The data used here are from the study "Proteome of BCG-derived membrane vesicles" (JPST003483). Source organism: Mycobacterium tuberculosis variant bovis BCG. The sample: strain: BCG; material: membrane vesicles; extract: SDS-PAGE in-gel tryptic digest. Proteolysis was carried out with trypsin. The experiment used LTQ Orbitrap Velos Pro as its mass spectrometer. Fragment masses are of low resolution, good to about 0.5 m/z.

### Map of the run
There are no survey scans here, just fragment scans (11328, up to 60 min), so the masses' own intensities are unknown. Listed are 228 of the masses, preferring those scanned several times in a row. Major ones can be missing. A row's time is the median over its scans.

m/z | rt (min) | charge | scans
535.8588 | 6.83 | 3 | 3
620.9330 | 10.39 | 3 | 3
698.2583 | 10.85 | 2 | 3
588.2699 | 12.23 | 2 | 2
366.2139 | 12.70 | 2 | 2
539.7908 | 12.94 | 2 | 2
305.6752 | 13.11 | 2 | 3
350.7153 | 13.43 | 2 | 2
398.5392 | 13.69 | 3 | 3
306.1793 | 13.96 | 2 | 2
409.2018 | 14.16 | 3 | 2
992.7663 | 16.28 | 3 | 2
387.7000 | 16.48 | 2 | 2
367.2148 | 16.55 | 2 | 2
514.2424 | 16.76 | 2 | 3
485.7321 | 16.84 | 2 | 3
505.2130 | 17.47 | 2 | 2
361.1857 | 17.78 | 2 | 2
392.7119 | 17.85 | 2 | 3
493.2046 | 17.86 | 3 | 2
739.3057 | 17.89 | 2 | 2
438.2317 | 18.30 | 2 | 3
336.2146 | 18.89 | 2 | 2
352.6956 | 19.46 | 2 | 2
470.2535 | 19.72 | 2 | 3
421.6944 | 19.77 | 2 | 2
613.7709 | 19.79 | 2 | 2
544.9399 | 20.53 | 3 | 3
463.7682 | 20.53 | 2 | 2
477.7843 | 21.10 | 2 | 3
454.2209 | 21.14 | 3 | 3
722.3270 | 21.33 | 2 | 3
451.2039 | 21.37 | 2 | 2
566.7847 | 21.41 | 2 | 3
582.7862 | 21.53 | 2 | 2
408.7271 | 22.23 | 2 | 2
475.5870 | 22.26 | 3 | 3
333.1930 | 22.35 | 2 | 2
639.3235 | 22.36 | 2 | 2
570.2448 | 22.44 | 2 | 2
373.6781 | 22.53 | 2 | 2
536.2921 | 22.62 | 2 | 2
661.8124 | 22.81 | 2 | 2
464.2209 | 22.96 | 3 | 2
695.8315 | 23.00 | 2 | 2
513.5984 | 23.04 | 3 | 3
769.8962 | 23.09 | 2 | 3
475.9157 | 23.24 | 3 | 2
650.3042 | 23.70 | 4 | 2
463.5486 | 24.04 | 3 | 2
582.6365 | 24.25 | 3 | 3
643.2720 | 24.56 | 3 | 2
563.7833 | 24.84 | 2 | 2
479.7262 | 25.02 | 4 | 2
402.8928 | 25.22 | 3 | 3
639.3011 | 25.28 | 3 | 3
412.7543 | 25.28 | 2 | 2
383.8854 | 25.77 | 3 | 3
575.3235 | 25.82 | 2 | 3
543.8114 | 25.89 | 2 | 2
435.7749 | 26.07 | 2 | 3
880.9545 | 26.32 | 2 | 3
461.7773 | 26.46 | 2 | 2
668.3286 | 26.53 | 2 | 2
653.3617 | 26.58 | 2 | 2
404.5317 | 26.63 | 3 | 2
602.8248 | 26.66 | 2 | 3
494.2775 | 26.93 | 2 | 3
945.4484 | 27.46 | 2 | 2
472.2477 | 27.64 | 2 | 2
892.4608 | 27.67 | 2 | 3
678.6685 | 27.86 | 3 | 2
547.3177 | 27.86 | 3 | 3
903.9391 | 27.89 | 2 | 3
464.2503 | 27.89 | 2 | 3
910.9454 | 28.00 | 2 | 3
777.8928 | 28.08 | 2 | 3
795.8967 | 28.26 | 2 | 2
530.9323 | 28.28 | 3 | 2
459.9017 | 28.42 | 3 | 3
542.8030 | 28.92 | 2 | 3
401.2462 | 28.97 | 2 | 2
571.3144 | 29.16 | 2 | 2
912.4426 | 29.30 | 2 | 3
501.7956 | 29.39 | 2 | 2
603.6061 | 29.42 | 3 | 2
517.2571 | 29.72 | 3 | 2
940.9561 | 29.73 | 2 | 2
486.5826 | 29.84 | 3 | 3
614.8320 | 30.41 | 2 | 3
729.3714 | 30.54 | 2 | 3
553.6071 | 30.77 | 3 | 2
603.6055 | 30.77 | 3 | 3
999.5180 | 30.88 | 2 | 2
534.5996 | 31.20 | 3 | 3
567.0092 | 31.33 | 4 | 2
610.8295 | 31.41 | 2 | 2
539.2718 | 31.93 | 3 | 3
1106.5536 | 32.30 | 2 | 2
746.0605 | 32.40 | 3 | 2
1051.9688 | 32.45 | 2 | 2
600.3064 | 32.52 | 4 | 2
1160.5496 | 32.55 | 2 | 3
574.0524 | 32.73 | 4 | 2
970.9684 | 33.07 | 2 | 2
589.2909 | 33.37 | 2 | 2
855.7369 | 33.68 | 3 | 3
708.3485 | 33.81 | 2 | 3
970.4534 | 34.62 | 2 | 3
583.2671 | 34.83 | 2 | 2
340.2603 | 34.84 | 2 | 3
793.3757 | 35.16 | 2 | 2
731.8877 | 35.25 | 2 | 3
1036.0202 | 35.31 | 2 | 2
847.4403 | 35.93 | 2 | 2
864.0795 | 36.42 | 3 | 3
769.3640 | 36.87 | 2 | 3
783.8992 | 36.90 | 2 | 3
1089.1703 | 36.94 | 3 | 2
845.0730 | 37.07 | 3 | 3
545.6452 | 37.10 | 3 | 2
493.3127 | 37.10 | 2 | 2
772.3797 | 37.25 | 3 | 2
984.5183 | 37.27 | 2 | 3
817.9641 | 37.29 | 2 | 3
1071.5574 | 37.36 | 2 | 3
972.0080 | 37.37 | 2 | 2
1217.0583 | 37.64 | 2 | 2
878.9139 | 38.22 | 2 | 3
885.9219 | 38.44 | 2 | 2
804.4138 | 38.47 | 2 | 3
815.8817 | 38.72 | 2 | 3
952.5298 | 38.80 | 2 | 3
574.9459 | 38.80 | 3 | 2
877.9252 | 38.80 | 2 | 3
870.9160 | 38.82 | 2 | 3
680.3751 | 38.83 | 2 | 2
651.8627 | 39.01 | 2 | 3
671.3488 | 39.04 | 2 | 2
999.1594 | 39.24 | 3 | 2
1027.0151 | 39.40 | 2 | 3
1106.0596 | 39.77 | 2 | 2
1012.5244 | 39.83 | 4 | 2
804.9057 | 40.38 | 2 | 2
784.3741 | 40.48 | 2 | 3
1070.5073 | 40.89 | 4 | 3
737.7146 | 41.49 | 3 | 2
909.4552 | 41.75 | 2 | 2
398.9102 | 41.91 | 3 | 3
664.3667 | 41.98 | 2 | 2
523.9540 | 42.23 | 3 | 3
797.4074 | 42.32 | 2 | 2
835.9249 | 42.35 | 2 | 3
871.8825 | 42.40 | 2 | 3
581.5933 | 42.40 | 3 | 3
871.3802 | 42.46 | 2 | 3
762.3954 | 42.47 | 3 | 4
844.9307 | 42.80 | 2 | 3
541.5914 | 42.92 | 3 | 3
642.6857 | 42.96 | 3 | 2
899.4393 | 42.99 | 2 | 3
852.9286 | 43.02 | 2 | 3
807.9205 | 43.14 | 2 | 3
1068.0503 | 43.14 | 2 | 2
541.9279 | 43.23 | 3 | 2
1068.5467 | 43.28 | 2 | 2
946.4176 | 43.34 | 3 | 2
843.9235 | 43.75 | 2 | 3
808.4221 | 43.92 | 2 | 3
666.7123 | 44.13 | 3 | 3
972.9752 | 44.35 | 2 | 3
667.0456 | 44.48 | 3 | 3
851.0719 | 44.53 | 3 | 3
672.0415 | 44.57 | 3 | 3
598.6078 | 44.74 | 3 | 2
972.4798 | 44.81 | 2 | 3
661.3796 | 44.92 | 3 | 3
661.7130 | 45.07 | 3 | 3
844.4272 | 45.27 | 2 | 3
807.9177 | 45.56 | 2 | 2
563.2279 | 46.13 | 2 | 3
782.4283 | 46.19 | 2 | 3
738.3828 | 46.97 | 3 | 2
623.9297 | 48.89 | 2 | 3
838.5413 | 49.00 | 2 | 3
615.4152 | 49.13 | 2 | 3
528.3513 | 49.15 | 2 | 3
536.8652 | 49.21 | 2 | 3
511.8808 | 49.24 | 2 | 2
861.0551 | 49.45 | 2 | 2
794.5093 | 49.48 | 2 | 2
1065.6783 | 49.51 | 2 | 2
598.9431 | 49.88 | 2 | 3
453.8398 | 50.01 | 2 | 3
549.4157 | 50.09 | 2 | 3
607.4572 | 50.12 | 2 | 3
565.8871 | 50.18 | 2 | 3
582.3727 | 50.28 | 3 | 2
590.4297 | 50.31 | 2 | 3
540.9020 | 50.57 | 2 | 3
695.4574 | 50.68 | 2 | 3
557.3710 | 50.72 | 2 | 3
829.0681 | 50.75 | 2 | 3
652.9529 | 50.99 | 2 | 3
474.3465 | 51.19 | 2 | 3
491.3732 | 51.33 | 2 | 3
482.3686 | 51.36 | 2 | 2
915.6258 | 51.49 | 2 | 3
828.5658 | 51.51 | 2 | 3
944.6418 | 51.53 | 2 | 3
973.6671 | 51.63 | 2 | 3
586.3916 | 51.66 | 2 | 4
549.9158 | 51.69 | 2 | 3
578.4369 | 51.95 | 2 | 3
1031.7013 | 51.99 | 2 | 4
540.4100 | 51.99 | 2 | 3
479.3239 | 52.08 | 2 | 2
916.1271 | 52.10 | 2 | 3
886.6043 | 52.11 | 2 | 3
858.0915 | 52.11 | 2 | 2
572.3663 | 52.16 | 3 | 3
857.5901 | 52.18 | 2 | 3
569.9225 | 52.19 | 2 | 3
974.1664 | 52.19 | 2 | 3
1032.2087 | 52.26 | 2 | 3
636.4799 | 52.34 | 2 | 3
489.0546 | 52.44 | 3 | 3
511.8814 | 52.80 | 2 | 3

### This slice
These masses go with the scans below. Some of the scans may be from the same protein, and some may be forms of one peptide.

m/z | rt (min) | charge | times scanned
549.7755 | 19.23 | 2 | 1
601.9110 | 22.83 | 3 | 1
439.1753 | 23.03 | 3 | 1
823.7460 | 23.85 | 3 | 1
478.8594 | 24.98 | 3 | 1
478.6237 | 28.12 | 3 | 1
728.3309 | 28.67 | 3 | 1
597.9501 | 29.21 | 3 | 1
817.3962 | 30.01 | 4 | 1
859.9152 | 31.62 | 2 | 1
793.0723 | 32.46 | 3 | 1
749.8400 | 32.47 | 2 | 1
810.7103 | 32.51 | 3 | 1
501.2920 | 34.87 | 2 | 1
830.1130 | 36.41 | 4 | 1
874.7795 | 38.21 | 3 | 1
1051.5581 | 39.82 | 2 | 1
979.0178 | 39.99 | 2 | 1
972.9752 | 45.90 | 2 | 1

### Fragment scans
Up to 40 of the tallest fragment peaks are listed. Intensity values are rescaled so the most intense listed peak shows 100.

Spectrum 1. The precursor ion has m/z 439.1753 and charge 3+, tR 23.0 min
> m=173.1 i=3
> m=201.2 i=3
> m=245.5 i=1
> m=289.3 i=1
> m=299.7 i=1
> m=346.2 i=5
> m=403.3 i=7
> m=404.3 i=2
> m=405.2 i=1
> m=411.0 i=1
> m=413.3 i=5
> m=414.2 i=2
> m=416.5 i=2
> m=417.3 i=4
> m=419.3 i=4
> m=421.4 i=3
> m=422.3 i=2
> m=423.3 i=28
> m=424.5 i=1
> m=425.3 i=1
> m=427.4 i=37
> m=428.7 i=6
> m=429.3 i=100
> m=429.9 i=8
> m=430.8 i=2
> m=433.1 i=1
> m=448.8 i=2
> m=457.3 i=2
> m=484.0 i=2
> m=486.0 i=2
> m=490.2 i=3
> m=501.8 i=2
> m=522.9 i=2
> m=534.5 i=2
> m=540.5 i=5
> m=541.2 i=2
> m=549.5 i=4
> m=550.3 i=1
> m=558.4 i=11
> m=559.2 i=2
Fragment annotation: 173.1 a2 | 201.2 b2 | 346.2 y4 | 403.3 y5 | 404.3 y5 M+1 | 490.2 y6 | 558.4 y12²⁺
Hits:
1. SLLEGEGSSGGGGR plus an iron(III) ion in place of three protons (+52.911 Da), site not determined	0.40

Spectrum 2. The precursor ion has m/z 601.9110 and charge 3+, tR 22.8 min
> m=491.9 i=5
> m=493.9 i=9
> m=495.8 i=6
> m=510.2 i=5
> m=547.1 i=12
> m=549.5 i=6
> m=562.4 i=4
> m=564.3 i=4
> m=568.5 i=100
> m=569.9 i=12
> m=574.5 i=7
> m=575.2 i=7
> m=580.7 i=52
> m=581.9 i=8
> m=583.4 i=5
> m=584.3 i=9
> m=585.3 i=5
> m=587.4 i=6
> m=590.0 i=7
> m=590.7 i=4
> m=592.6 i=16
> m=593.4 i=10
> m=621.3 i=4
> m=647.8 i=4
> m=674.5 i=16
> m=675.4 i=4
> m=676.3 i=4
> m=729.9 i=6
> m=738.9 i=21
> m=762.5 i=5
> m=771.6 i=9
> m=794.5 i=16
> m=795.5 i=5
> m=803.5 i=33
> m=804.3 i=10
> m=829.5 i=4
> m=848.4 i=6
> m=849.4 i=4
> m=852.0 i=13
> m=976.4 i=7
Fragment annotation: 495.8 y8²⁺ | 510.2 y4 | 564.3 y9²⁺ | 568.5 y14³⁺ | 647.8 b11²⁺ | 674.5 y11²⁺ | 738.9 y12²⁺ | 794.5 y13-H2O²⁺ | 803.5 y13²⁺ | 829.5 b14²⁺ | 852.0 y14²⁺
Hits:
1. TPEEGYHFM(ox)ADM(ox)TDK	0.99

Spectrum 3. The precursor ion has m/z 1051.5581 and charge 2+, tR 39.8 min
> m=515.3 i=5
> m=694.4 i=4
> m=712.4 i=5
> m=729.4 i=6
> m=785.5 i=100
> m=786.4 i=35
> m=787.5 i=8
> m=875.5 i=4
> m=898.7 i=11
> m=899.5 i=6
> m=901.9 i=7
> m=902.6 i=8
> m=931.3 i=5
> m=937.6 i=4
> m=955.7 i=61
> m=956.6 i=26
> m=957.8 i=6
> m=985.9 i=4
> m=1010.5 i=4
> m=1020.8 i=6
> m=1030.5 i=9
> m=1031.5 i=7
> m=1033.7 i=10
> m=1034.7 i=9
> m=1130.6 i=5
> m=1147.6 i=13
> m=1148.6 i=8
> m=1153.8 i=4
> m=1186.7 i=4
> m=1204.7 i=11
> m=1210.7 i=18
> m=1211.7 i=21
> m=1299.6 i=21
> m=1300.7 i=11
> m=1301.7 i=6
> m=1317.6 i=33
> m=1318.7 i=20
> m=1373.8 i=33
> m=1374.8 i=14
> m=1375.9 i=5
Fragment annotation: 515.3 b5 | 712.4 b7-NH3 | 729.4 b7 | 785.5 y7 | 786.4 y7 M+1 | 875.5 b8-NH3 | 898.7 y8 | 899.5 y8 M+1 | 901.9 y17²⁺ | 931.3 b9-H2O | 937.6 y9-H2O | 955.7 y9 | 956.6 y9 M+1 | 1030.5 b10-H2O | 1130.6 b11-NH3 | 1147.6 b11 | 1148.6 b11 M+1 | 1153.8 y11 | 1186.7 b12-H2O | 1204.7 b12 | 1210.7 y12 | 1299.6 b13-H2O | 1317.6 b13 | 1318.7 b13 M+1 | 1373.8 y13 | 1374.8 y13 M+1
Hits:
1. ANDVDTIYGVVGIPITDLAR	0.90

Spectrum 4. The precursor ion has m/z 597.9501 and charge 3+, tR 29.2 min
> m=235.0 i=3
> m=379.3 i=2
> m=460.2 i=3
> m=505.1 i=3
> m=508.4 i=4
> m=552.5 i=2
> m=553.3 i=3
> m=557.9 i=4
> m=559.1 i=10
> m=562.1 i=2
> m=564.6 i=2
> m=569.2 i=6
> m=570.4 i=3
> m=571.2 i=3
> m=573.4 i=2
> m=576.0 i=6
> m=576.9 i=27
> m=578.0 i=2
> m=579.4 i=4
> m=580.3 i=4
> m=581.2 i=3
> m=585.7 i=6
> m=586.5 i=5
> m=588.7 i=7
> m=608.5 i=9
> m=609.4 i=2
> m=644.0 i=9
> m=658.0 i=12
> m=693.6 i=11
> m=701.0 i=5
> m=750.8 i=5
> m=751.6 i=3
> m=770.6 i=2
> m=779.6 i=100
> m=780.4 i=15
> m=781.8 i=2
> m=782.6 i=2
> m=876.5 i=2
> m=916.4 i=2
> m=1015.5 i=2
Fragment annotation: 235.0 b2 | 379.3 y3 | 460.2 b5-H2O | 508.4 y8²⁺ | 557.9 y9²⁺ | 559.1 b6-H2O | 573.4 y4 | 608.5 y10²⁺ | 658.0 y11²⁺ | 693.6 y12²⁺ | 779.6 y14²⁺ | 876.5 b9 | 916.4 y7 | 1015.5 y8
Hits:
1. SM(ox)GDAVTVVDEVH(cam)GFR	0.70

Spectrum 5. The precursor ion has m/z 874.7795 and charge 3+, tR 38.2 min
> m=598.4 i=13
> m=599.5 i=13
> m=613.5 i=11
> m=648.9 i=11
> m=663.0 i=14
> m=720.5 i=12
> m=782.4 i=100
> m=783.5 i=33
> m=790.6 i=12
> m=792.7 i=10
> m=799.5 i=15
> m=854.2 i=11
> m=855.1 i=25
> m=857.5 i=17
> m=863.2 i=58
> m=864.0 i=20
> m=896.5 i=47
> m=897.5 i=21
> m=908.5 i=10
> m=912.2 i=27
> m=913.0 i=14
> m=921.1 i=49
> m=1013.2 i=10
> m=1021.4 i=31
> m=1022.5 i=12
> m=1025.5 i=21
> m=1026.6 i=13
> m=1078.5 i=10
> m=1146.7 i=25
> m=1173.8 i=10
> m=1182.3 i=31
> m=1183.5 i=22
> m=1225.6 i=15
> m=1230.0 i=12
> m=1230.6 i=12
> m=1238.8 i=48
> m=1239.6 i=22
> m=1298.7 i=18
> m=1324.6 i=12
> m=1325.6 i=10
Fragment annotation: 598.4 y6 | 613.5 b10²⁺ | 663.0 b11²⁺ | 720.5 b12²⁺ | 782.4 y8 | 783.5 y8 M+1 | 799.5 b14²⁺ | 855.1 b15-H2O²⁺ | 896.5 y9 | 897.5 y9 M+1 | 908.5 b7 | 921.1 b16²⁺ | 1013.2 b18²⁺ | 1021.4 b8 | 1022.5 b8 M+1 | 1025.5 y10 | 1026.6 y10 M+1 | 1078.5 b9 | 1146.7 b21²⁺ | 1182.3 b22²⁺ | 1225.6 b10 | 1238.8 b23²⁺ | 1298.7 y13 | 1324.6 b11 | 1325.6 b11 M+1
Hits:
1. FFDNRDLLGFVDGTENPSGPIAIK	0.99

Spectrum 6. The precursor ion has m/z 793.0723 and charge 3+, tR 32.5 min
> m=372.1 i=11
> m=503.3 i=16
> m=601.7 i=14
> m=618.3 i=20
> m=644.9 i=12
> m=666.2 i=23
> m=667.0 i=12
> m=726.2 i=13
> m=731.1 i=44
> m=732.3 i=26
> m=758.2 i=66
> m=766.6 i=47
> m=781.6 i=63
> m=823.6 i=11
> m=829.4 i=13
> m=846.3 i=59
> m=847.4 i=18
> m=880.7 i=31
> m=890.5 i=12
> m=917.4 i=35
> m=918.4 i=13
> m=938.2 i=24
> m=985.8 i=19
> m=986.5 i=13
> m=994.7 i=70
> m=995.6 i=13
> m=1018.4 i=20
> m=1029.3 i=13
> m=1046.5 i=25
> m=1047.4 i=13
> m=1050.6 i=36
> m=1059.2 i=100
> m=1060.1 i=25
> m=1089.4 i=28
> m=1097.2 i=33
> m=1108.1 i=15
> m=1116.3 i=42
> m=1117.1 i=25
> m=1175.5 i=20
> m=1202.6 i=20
Fragment annotation: 372.1 y3-H2O | 503.3 y4 | 601.7 b11²⁺ | 618.3 y5 | 644.9 y11²⁺ | 666.2 b12²⁺ | 731.1 b13²⁺ | 732.3 y6 | 766.6 b14²⁺ | 823.6 b15²⁺ | 829.4 y7-NH3 | 846.3 y7 | 847.4 y7 M+1 | 880.7 b16²⁺ | 890.5 b8 | 917.4 y8 | 918.4 y8 M+1 | 938.2 b17²⁺ | 994.7 b18²⁺ | 1018.4 b9 | 1029.3 y9-NH3 | 1046.5 y9 | 1047.4 y9 M+1 | 1059.2 b19²⁺ | 1097.2 y19²⁺ | 1116.3 b20²⁺ | 1175.5 y10 | 1202.6 b11
Hits:
1. LASYLDKVQALEEANNDLENK	0.99

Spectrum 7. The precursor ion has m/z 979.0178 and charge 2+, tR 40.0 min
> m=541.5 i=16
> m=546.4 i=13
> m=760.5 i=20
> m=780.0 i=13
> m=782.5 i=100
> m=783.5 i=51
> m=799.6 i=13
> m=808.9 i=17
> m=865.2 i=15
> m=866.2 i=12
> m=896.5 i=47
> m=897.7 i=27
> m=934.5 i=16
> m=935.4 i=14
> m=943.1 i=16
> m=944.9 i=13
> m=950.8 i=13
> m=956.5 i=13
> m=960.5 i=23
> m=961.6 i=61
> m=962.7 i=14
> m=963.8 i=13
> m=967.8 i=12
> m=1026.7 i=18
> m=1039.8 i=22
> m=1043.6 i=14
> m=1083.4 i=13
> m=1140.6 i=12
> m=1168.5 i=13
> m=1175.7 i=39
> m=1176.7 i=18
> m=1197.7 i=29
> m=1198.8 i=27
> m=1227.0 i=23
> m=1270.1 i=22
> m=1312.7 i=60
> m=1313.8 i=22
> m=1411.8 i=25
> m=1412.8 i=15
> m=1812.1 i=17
Fragment annotation: 541.5 y5 | 546.4 b5 | 760.5 b7 | 780.0 y15²⁺ | 782.5 y8 | 783.5 y8 M+1 | 799.6 b8-H2O | 865.2 y17²⁺ | 896.5 y9 | 897.7 y9 M+1 | 1039.8 y10 | 1043.6 b10-H2O | 1140.6 y11 | 1175.7 b11 | 1176.7 b11 M+1 | 1197.7 y12 | 1198.8 y12 M+1 | 1312.7 y13 | 1313.8 y13 M+1 | 1411.8 y14 | 1412.8 y14 M+1
Hits:
1. DLLGFVDGTE(me)NPSGPIAIK	0.90

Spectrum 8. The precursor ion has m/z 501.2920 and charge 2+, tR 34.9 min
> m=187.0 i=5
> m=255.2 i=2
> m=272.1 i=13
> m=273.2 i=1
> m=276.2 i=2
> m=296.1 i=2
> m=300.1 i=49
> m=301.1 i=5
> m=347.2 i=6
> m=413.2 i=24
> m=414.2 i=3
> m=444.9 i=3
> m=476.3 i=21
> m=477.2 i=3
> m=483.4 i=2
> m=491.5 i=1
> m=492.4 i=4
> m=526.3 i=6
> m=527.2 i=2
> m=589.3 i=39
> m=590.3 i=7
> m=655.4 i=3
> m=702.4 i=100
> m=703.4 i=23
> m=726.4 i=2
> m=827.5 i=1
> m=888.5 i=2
Fragment annotation: 272.1 a2 | 276.2 y2 | 300.1 b2 | 347.2 y3 | 413.2 b3 | 414.2 b3 M+1 | 444.9 y7²⁺ | 476.3 y4 | 477.2 y4 M+1 | 492.4 p-H2O²⁺ | 526.3 b4 | 527.2 b4 M+1 | 589.3 y5 | 590.3 y5 M+1 | 655.4 b5 | 702.4 y6 | 703.4 y6 M+1 | 726.4 b6 | 827.5 b7 | 888.5 y7
Hits:
1. LWLIEATR	0.99

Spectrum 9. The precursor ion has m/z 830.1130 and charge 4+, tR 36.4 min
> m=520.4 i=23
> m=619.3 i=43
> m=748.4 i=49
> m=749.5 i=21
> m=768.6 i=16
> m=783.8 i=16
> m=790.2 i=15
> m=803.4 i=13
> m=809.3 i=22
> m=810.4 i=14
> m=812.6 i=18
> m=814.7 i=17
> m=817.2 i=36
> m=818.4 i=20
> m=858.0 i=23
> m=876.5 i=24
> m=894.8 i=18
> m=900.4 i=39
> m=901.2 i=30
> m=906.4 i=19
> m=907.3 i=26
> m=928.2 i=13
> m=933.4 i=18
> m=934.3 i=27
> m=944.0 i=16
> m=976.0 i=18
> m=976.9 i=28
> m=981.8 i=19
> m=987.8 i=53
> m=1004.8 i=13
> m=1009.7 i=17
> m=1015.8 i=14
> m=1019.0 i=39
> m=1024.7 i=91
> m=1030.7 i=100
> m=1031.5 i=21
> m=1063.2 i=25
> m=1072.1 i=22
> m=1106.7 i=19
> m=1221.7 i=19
Fragment annotation: 520.4 y5 | 619.3 y6 | 748.4 y7 | 749.5 y7 M+1 | 876.5 y8 | 928.2 b7-NH3 | 933.4 y9 | 987.8 y26³⁺ | 1030.7 y27³⁺ | 1221.7 b21²⁺
Hits:
1. DIENQYETQITQIEHEVSSSGQEVQSSAK with an iron(III) ion in place of three protons (+52.911 Da); the site is not settled	0.40

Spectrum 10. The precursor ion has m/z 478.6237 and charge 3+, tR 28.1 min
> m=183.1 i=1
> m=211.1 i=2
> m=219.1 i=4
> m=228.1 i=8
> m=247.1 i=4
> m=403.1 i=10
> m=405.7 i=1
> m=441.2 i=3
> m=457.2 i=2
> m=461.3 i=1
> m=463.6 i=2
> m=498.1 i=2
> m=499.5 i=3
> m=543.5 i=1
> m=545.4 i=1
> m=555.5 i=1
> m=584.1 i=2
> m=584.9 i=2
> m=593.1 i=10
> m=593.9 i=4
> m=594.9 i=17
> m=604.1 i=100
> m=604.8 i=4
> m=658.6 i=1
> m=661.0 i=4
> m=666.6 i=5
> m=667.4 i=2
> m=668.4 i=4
Fragment annotation: 228.1 b2 | 403.1 y11³⁺ | 594.9 y11-H2O²⁺ | 604.1 y11²⁺ | 661.0 y12²⁺
Hits:
1. INPDLAGRPVLIR	0.99

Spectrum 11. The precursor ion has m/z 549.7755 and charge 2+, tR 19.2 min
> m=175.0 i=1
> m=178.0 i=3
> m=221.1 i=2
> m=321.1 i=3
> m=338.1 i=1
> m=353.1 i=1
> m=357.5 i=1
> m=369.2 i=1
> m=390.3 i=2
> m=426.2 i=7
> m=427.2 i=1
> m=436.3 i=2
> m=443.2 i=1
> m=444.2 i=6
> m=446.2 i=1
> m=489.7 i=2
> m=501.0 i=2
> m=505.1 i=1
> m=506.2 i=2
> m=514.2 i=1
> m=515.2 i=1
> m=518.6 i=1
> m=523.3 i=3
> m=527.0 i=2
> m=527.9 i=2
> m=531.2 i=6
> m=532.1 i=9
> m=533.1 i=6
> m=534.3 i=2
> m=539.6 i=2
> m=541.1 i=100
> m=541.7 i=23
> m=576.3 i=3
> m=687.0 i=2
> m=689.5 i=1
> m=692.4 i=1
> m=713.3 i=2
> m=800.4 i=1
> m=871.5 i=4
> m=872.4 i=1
Fragment annotation: 390.3 y4 | 523.3 b5 | 541.1 p-H2O²⁺ | 541.7 p-NH3²⁺ | 576.3 y5 | 871.5 y8 | 872.4 y8 M+1
Hits:
1. QVASHWGGTR	0.99

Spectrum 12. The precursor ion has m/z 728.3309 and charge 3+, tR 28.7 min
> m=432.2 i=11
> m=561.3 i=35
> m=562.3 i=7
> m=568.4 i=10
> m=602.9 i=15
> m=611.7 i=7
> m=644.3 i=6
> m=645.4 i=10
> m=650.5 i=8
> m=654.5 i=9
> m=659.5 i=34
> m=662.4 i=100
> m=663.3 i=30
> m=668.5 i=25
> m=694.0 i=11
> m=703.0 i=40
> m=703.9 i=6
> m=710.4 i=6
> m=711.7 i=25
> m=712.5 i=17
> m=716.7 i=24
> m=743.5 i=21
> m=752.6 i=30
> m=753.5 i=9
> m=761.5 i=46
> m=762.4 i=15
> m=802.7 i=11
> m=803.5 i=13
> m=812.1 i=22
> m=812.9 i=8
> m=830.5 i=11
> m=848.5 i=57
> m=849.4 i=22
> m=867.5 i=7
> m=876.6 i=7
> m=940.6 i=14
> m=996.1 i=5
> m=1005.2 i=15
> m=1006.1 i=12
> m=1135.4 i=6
Fragment annotation: 432.2 y3 | 561.3 y4 | 562.3 y4 M+1 | 568.4 b9²⁺ | 602.9 b10-H2O²⁺ | 611.7 b10²⁺ | 659.5 b11-H2O²⁺ | 662.4 y5 | 663.3 y5 M+1 | 668.5 b11²⁺ | 703.0 b12-H2O²⁺ | 711.7 b12²⁺ | 752.6 b13-H2O²⁺ or y13-H2O²⁺ | 812.1 b14²⁺ | 830.5 y7-H2O | 848.5 y7 | 849.4 y7 M+1 | 867.5 b15-H2O²⁺ | 876.6 b15²⁺ | 940.6 b16²⁺ | 996.1 b17-H2O²⁺ | 1005.2 b17²⁺ | 1135.4 b9
Hits:
1. YVHDM(ox)ASWESLSVTEQER	0.99

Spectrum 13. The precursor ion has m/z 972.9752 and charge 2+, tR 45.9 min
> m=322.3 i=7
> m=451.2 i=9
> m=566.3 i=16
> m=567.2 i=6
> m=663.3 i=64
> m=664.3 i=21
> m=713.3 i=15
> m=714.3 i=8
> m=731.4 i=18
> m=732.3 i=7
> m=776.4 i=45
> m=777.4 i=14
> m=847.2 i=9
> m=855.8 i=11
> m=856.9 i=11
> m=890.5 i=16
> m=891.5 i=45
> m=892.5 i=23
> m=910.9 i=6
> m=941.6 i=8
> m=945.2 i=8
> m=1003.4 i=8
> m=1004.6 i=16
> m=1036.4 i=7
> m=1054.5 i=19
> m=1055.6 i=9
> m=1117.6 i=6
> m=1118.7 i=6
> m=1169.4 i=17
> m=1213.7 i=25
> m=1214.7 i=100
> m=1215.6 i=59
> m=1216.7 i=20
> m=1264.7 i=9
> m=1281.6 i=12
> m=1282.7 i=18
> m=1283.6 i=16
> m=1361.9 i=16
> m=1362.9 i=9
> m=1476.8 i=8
Fragment annotation: none made
Hits: unassigned

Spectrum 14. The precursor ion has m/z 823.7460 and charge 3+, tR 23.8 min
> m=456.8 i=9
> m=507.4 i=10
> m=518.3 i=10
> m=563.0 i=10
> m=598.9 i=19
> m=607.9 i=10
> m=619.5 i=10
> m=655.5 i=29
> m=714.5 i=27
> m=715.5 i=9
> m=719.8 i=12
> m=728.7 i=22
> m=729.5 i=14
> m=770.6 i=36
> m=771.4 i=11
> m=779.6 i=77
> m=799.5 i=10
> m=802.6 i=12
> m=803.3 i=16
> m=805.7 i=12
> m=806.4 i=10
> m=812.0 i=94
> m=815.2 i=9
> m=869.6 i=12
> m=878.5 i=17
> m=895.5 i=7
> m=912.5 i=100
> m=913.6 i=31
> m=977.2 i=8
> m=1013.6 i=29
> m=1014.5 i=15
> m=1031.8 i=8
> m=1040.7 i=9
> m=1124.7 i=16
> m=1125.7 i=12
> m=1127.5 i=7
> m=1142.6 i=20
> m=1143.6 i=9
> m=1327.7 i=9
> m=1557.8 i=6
Fragment annotation: 456.8 y8²⁺ | 507.4 y9²⁺ | 518.3 y4 | 598.9 b11-H2O²⁺ | 607.9 b11²⁺ | 619.5 y11-H2O²⁺ or y17³⁺ | 655.5 b12-H2O²⁺ | 714.5 y6 | 715.5 y6 M+1 | 719.8 b13-H2O²⁺ | 728.7 b13²⁺ | 770.6 b14-H2O²⁺ | 779.6 b14²⁺ | 869.6 b16-H2O²⁺ | 878.5 b16²⁺ | 895.5 y8-NH3 | 912.5 y8 | 913.6 y8 M+1 | 1013.6 y9 | 1014.5 y9 M+1 | 1031.8 b19-H2O²⁺ | 1040.7 b19²⁺ | 1124.7 y10-H2O | 1125.7 y10-H2O M+1 | 1127.5 b10 | 1142.6 y10 | 1143.6 y10 M+1 | 1327.7 b12 | 1557.8 b14
Hits:
1. ELQNENKAEASIETPTPVQSQR	0.90

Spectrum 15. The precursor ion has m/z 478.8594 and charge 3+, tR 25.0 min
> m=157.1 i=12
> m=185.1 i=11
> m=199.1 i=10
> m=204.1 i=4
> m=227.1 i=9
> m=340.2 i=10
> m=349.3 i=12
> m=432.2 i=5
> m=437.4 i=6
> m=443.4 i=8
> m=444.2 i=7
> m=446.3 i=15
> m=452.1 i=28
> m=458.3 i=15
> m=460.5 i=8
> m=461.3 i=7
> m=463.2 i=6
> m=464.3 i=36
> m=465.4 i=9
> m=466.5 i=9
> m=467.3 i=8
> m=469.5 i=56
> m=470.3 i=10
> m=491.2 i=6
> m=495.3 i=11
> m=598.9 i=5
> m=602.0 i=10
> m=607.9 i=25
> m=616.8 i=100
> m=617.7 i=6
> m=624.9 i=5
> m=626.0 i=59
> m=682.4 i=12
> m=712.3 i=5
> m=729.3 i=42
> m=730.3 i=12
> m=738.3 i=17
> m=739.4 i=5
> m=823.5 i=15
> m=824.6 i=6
Fragment annotation: 157.1 a2 | 185.1 b2 | 204.1 y2 | 340.2 b6-H2O²⁺ | 349.3 b6²⁺ | 446.3 y4 | 495.3 b8²⁺ | 626.0 y10²⁺ | 682.4 y11²⁺ | 738.3 y6 | 739.4 y6 M+1
Hits:
1. ALEESNYELEGK + an iron(III) ion in place of three protons (+52.911 Da) (site open)	0.90

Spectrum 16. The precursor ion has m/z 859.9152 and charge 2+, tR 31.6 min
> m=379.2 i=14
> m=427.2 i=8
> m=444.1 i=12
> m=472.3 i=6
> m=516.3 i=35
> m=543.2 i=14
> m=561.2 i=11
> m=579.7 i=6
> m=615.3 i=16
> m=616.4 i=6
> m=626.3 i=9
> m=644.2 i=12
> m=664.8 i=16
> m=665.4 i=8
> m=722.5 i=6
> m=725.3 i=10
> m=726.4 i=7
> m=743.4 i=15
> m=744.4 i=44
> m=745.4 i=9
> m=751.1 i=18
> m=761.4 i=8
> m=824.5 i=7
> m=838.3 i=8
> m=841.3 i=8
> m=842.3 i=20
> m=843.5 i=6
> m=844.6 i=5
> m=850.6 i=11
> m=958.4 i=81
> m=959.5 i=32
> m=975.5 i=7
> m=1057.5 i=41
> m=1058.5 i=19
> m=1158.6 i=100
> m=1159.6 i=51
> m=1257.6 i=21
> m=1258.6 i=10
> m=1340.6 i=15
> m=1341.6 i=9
Fragment annotation: 379.2 y3 | 444.1 b5-H2O | 516.3 y4 | 543.2 b6-H2O | 561.2 b6 | 579.7 y10²⁺ | 615.3 y5 | 616.4 y5 M+1 | 644.2 b7-H2O | 664.8 y12²⁺ | 722.5 y13²⁺ | 743.4 b8-H2O | 744.4 y6 | 745.4 y6 M+1 | 751.1 y14²⁺ | 761.4 b8 | 841.3 y7-H2O | 842.3 y7-NH3 or b9-H2O | 958.4 y8 | 959.5 y8 M+1 | 975.5 b10 | 1057.5 y9 | 1058.5 y9 M+1 | 1158.6 y10 | 1159.6 y10 M+1 | 1257.6 y11 | 1258.6 y11 M+1 | 1340.6 b13 | 1341.6 b13 M+1
Hits:
1. SMGDAVTVVDEVHGFR	0.99

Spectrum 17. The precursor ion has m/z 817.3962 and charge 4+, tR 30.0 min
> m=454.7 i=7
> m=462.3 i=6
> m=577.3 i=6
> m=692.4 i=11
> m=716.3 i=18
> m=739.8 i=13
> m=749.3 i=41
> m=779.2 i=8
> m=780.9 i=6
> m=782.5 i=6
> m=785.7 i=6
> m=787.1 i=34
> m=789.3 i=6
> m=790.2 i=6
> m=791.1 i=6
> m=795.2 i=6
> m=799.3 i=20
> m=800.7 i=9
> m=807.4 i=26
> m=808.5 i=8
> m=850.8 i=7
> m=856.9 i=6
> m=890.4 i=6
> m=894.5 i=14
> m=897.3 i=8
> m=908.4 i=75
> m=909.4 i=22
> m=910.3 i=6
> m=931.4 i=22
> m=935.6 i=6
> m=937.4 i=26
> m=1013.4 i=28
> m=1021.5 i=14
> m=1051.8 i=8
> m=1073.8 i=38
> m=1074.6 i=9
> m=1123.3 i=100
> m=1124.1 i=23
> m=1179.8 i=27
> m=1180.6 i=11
Fragment annotation: 454.7 y8²⁺ | 462.3 y4 | 577.3 y5 | 692.4 y6 | 716.3 b20³⁺ | 749.3 b21³⁺ | 787.1 b22³⁺ | 789.3 y7-H2O | 790.2 y7-NH3 | 807.4 y7 | 808.5 y7 M+1 | 890.4 y8-H2O | 894.5 y25³⁺ | 897.3 b25³⁺ | 908.4 y8 | 909.4 y8 M+1 | 937.4 y26³⁺ | 1013.4 y28³⁺ | 1021.5 y9 | 1051.8 y29³⁺ | 1073.8 b20²⁺ | 1123.3 b21²⁺ | 1179.8 b22²⁺
Hits:
1. LDDIELDDNAKPANSHVALNVITDDDGTER at M+1	0.70
2. LDDIELDDNAKPAN(deam)SHVALNVITDDDGTER	0.10
3. LDDIELDDNAKPANSHVALN(deam)VITDDDGTER	0.05

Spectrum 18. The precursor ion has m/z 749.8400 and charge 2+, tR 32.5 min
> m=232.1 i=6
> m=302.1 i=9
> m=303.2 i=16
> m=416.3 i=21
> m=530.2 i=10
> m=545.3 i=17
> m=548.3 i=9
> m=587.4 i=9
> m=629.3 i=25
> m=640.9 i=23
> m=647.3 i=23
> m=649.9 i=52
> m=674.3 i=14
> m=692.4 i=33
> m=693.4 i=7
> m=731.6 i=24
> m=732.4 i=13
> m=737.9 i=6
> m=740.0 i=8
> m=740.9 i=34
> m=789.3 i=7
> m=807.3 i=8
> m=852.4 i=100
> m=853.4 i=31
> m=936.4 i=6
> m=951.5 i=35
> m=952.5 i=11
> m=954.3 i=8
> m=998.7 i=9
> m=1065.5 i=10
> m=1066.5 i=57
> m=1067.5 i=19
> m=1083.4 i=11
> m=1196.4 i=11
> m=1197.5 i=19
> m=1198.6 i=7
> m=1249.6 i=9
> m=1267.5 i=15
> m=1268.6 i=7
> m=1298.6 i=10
Fragment annotation: 232.1 y2 | 302.1 b3 | 303.2 y3 | 416.3 y4 | 530.2 b5-H2O | 545.3 y5 | 548.3 b5 | 629.3 b6-H2O | 640.9 y11-H2O²⁺ | 647.3 b6 | 649.9 y11²⁺ | 674.3 y6-H2O | 692.4 y6 | 693.4 y6 M+1 | 740.9 p-H2O²⁺ | 789.3 b7-H2O | 807.3 b7 | 852.4 y7 | 853.4 y7 M+1 | 936.4 b8-H2O | 951.5 y8 | 952.5 y8 M+1 | 954.3 b8 | 1065.5 b9-H2O | 1066.5 y9 | 1067.5 y9 M+1 | 1083.4 b9 | 1196.4 b10 | 1197.5 y10 | 1198.6 y10 M+1 | 1249.6 b11-H2O | 1267.5 b11 | 1268.6 b11 M+1 | 1298.6 y11
Hits:
1. AETMDVC(cam)FELAGR	0.99

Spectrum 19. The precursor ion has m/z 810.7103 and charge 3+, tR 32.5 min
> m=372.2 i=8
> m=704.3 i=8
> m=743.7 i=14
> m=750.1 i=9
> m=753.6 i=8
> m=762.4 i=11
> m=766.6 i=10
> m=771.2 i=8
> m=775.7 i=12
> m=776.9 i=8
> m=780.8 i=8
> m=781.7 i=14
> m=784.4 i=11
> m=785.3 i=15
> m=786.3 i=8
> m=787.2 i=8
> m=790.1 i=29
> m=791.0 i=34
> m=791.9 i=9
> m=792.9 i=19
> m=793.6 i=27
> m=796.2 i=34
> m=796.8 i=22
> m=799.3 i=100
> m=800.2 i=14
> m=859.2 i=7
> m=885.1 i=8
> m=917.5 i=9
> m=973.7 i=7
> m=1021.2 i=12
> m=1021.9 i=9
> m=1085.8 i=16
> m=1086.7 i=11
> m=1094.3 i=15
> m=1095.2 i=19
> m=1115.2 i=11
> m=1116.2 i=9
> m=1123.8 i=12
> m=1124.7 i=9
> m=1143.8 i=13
Fragment annotation: none made
Hits: none found

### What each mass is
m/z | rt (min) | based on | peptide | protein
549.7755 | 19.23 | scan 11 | QVASHWGGTR | atsD
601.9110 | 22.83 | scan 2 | TPEEGYHFM(ox)ADM(ox)TDK | atsD
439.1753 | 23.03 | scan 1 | SLLEGEGSSGGGGR + an iron(III) ion in place of three protons (+52.911 Da) (site open) (only a guess) | KRT10 of Homo sapiens (or a close relative), a contaminant, if the peptide is right
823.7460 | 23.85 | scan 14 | ELQNENKAEASIETPTPVQSQR | tatA
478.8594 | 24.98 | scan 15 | ALEESNYELEGK + an iron(III) ion in place of three protons (+52.911 Da) (site open) | KRT10 of Homo sapiens (or a close relative), a contaminant
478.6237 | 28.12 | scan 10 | INPDLAGRPVLIR | atsD
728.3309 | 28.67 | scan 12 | YVHDM(ox)ASWESLSVTEQER | dyp
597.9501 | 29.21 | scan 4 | SM(ox)GDAVTVVDEVH(cam)GFR (uncertain) | dyp, if the peptide is right
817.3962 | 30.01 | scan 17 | LDDIELDDNAKPANSHVALNVITDDDGTER at M+1 (modification uncertain) | dyp
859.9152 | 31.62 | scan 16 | SMGDAVTVVDEVHGFR | dyp
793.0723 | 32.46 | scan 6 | LASYLDKVQALEEANNDLENK | KRT9 of Homo sapiens (or a close relative), a contaminant
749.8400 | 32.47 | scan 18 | AETMDVC(cam)FELAGR | dyp
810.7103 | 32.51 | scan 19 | unlabelled | -
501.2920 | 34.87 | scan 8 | LWLIEATR | atsD
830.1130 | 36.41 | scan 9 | DIENQYETQITQIEHEVSSSGQEVQSSAK, carrying an iron(III) ion in place of three protons (+52.911 Da) at an undetermined site (only a guess) | KRT9 of Homo sapiens (or a close relative), a contaminant, if the peptide is right
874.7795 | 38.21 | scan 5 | FFDNRDLLGFVDGTENPSGPIAIK | dyp
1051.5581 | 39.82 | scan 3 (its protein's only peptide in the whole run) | ANDVDTIYGVVGIPITDLAR | oxcA (rests on one peptide)
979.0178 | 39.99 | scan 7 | DLLGFVDGTE(me)NPSGPIAIK | dyp
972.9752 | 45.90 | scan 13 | unlabelled | -

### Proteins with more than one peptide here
- Scans 2, 8, 10 and 11: 4 peptides of Possible arylsulfatase AtsD (Aryl-sulfate sulphohydrolase) (Arylsulphatase) (atsD, I6XVW9). These scans cover residues 202-216, 414-423, 564-571 and 585-597 of its 787 residues.
- Scans 5, 7, 12, 16, 17 and 18: 6 peptides of Dye-decolorizing peroxidase (dyp, I6Y4U9). These scans cover residues 106-118, 122-161, 183-200 and 207-236 of its 335 residues. Scan 4 may belong here too.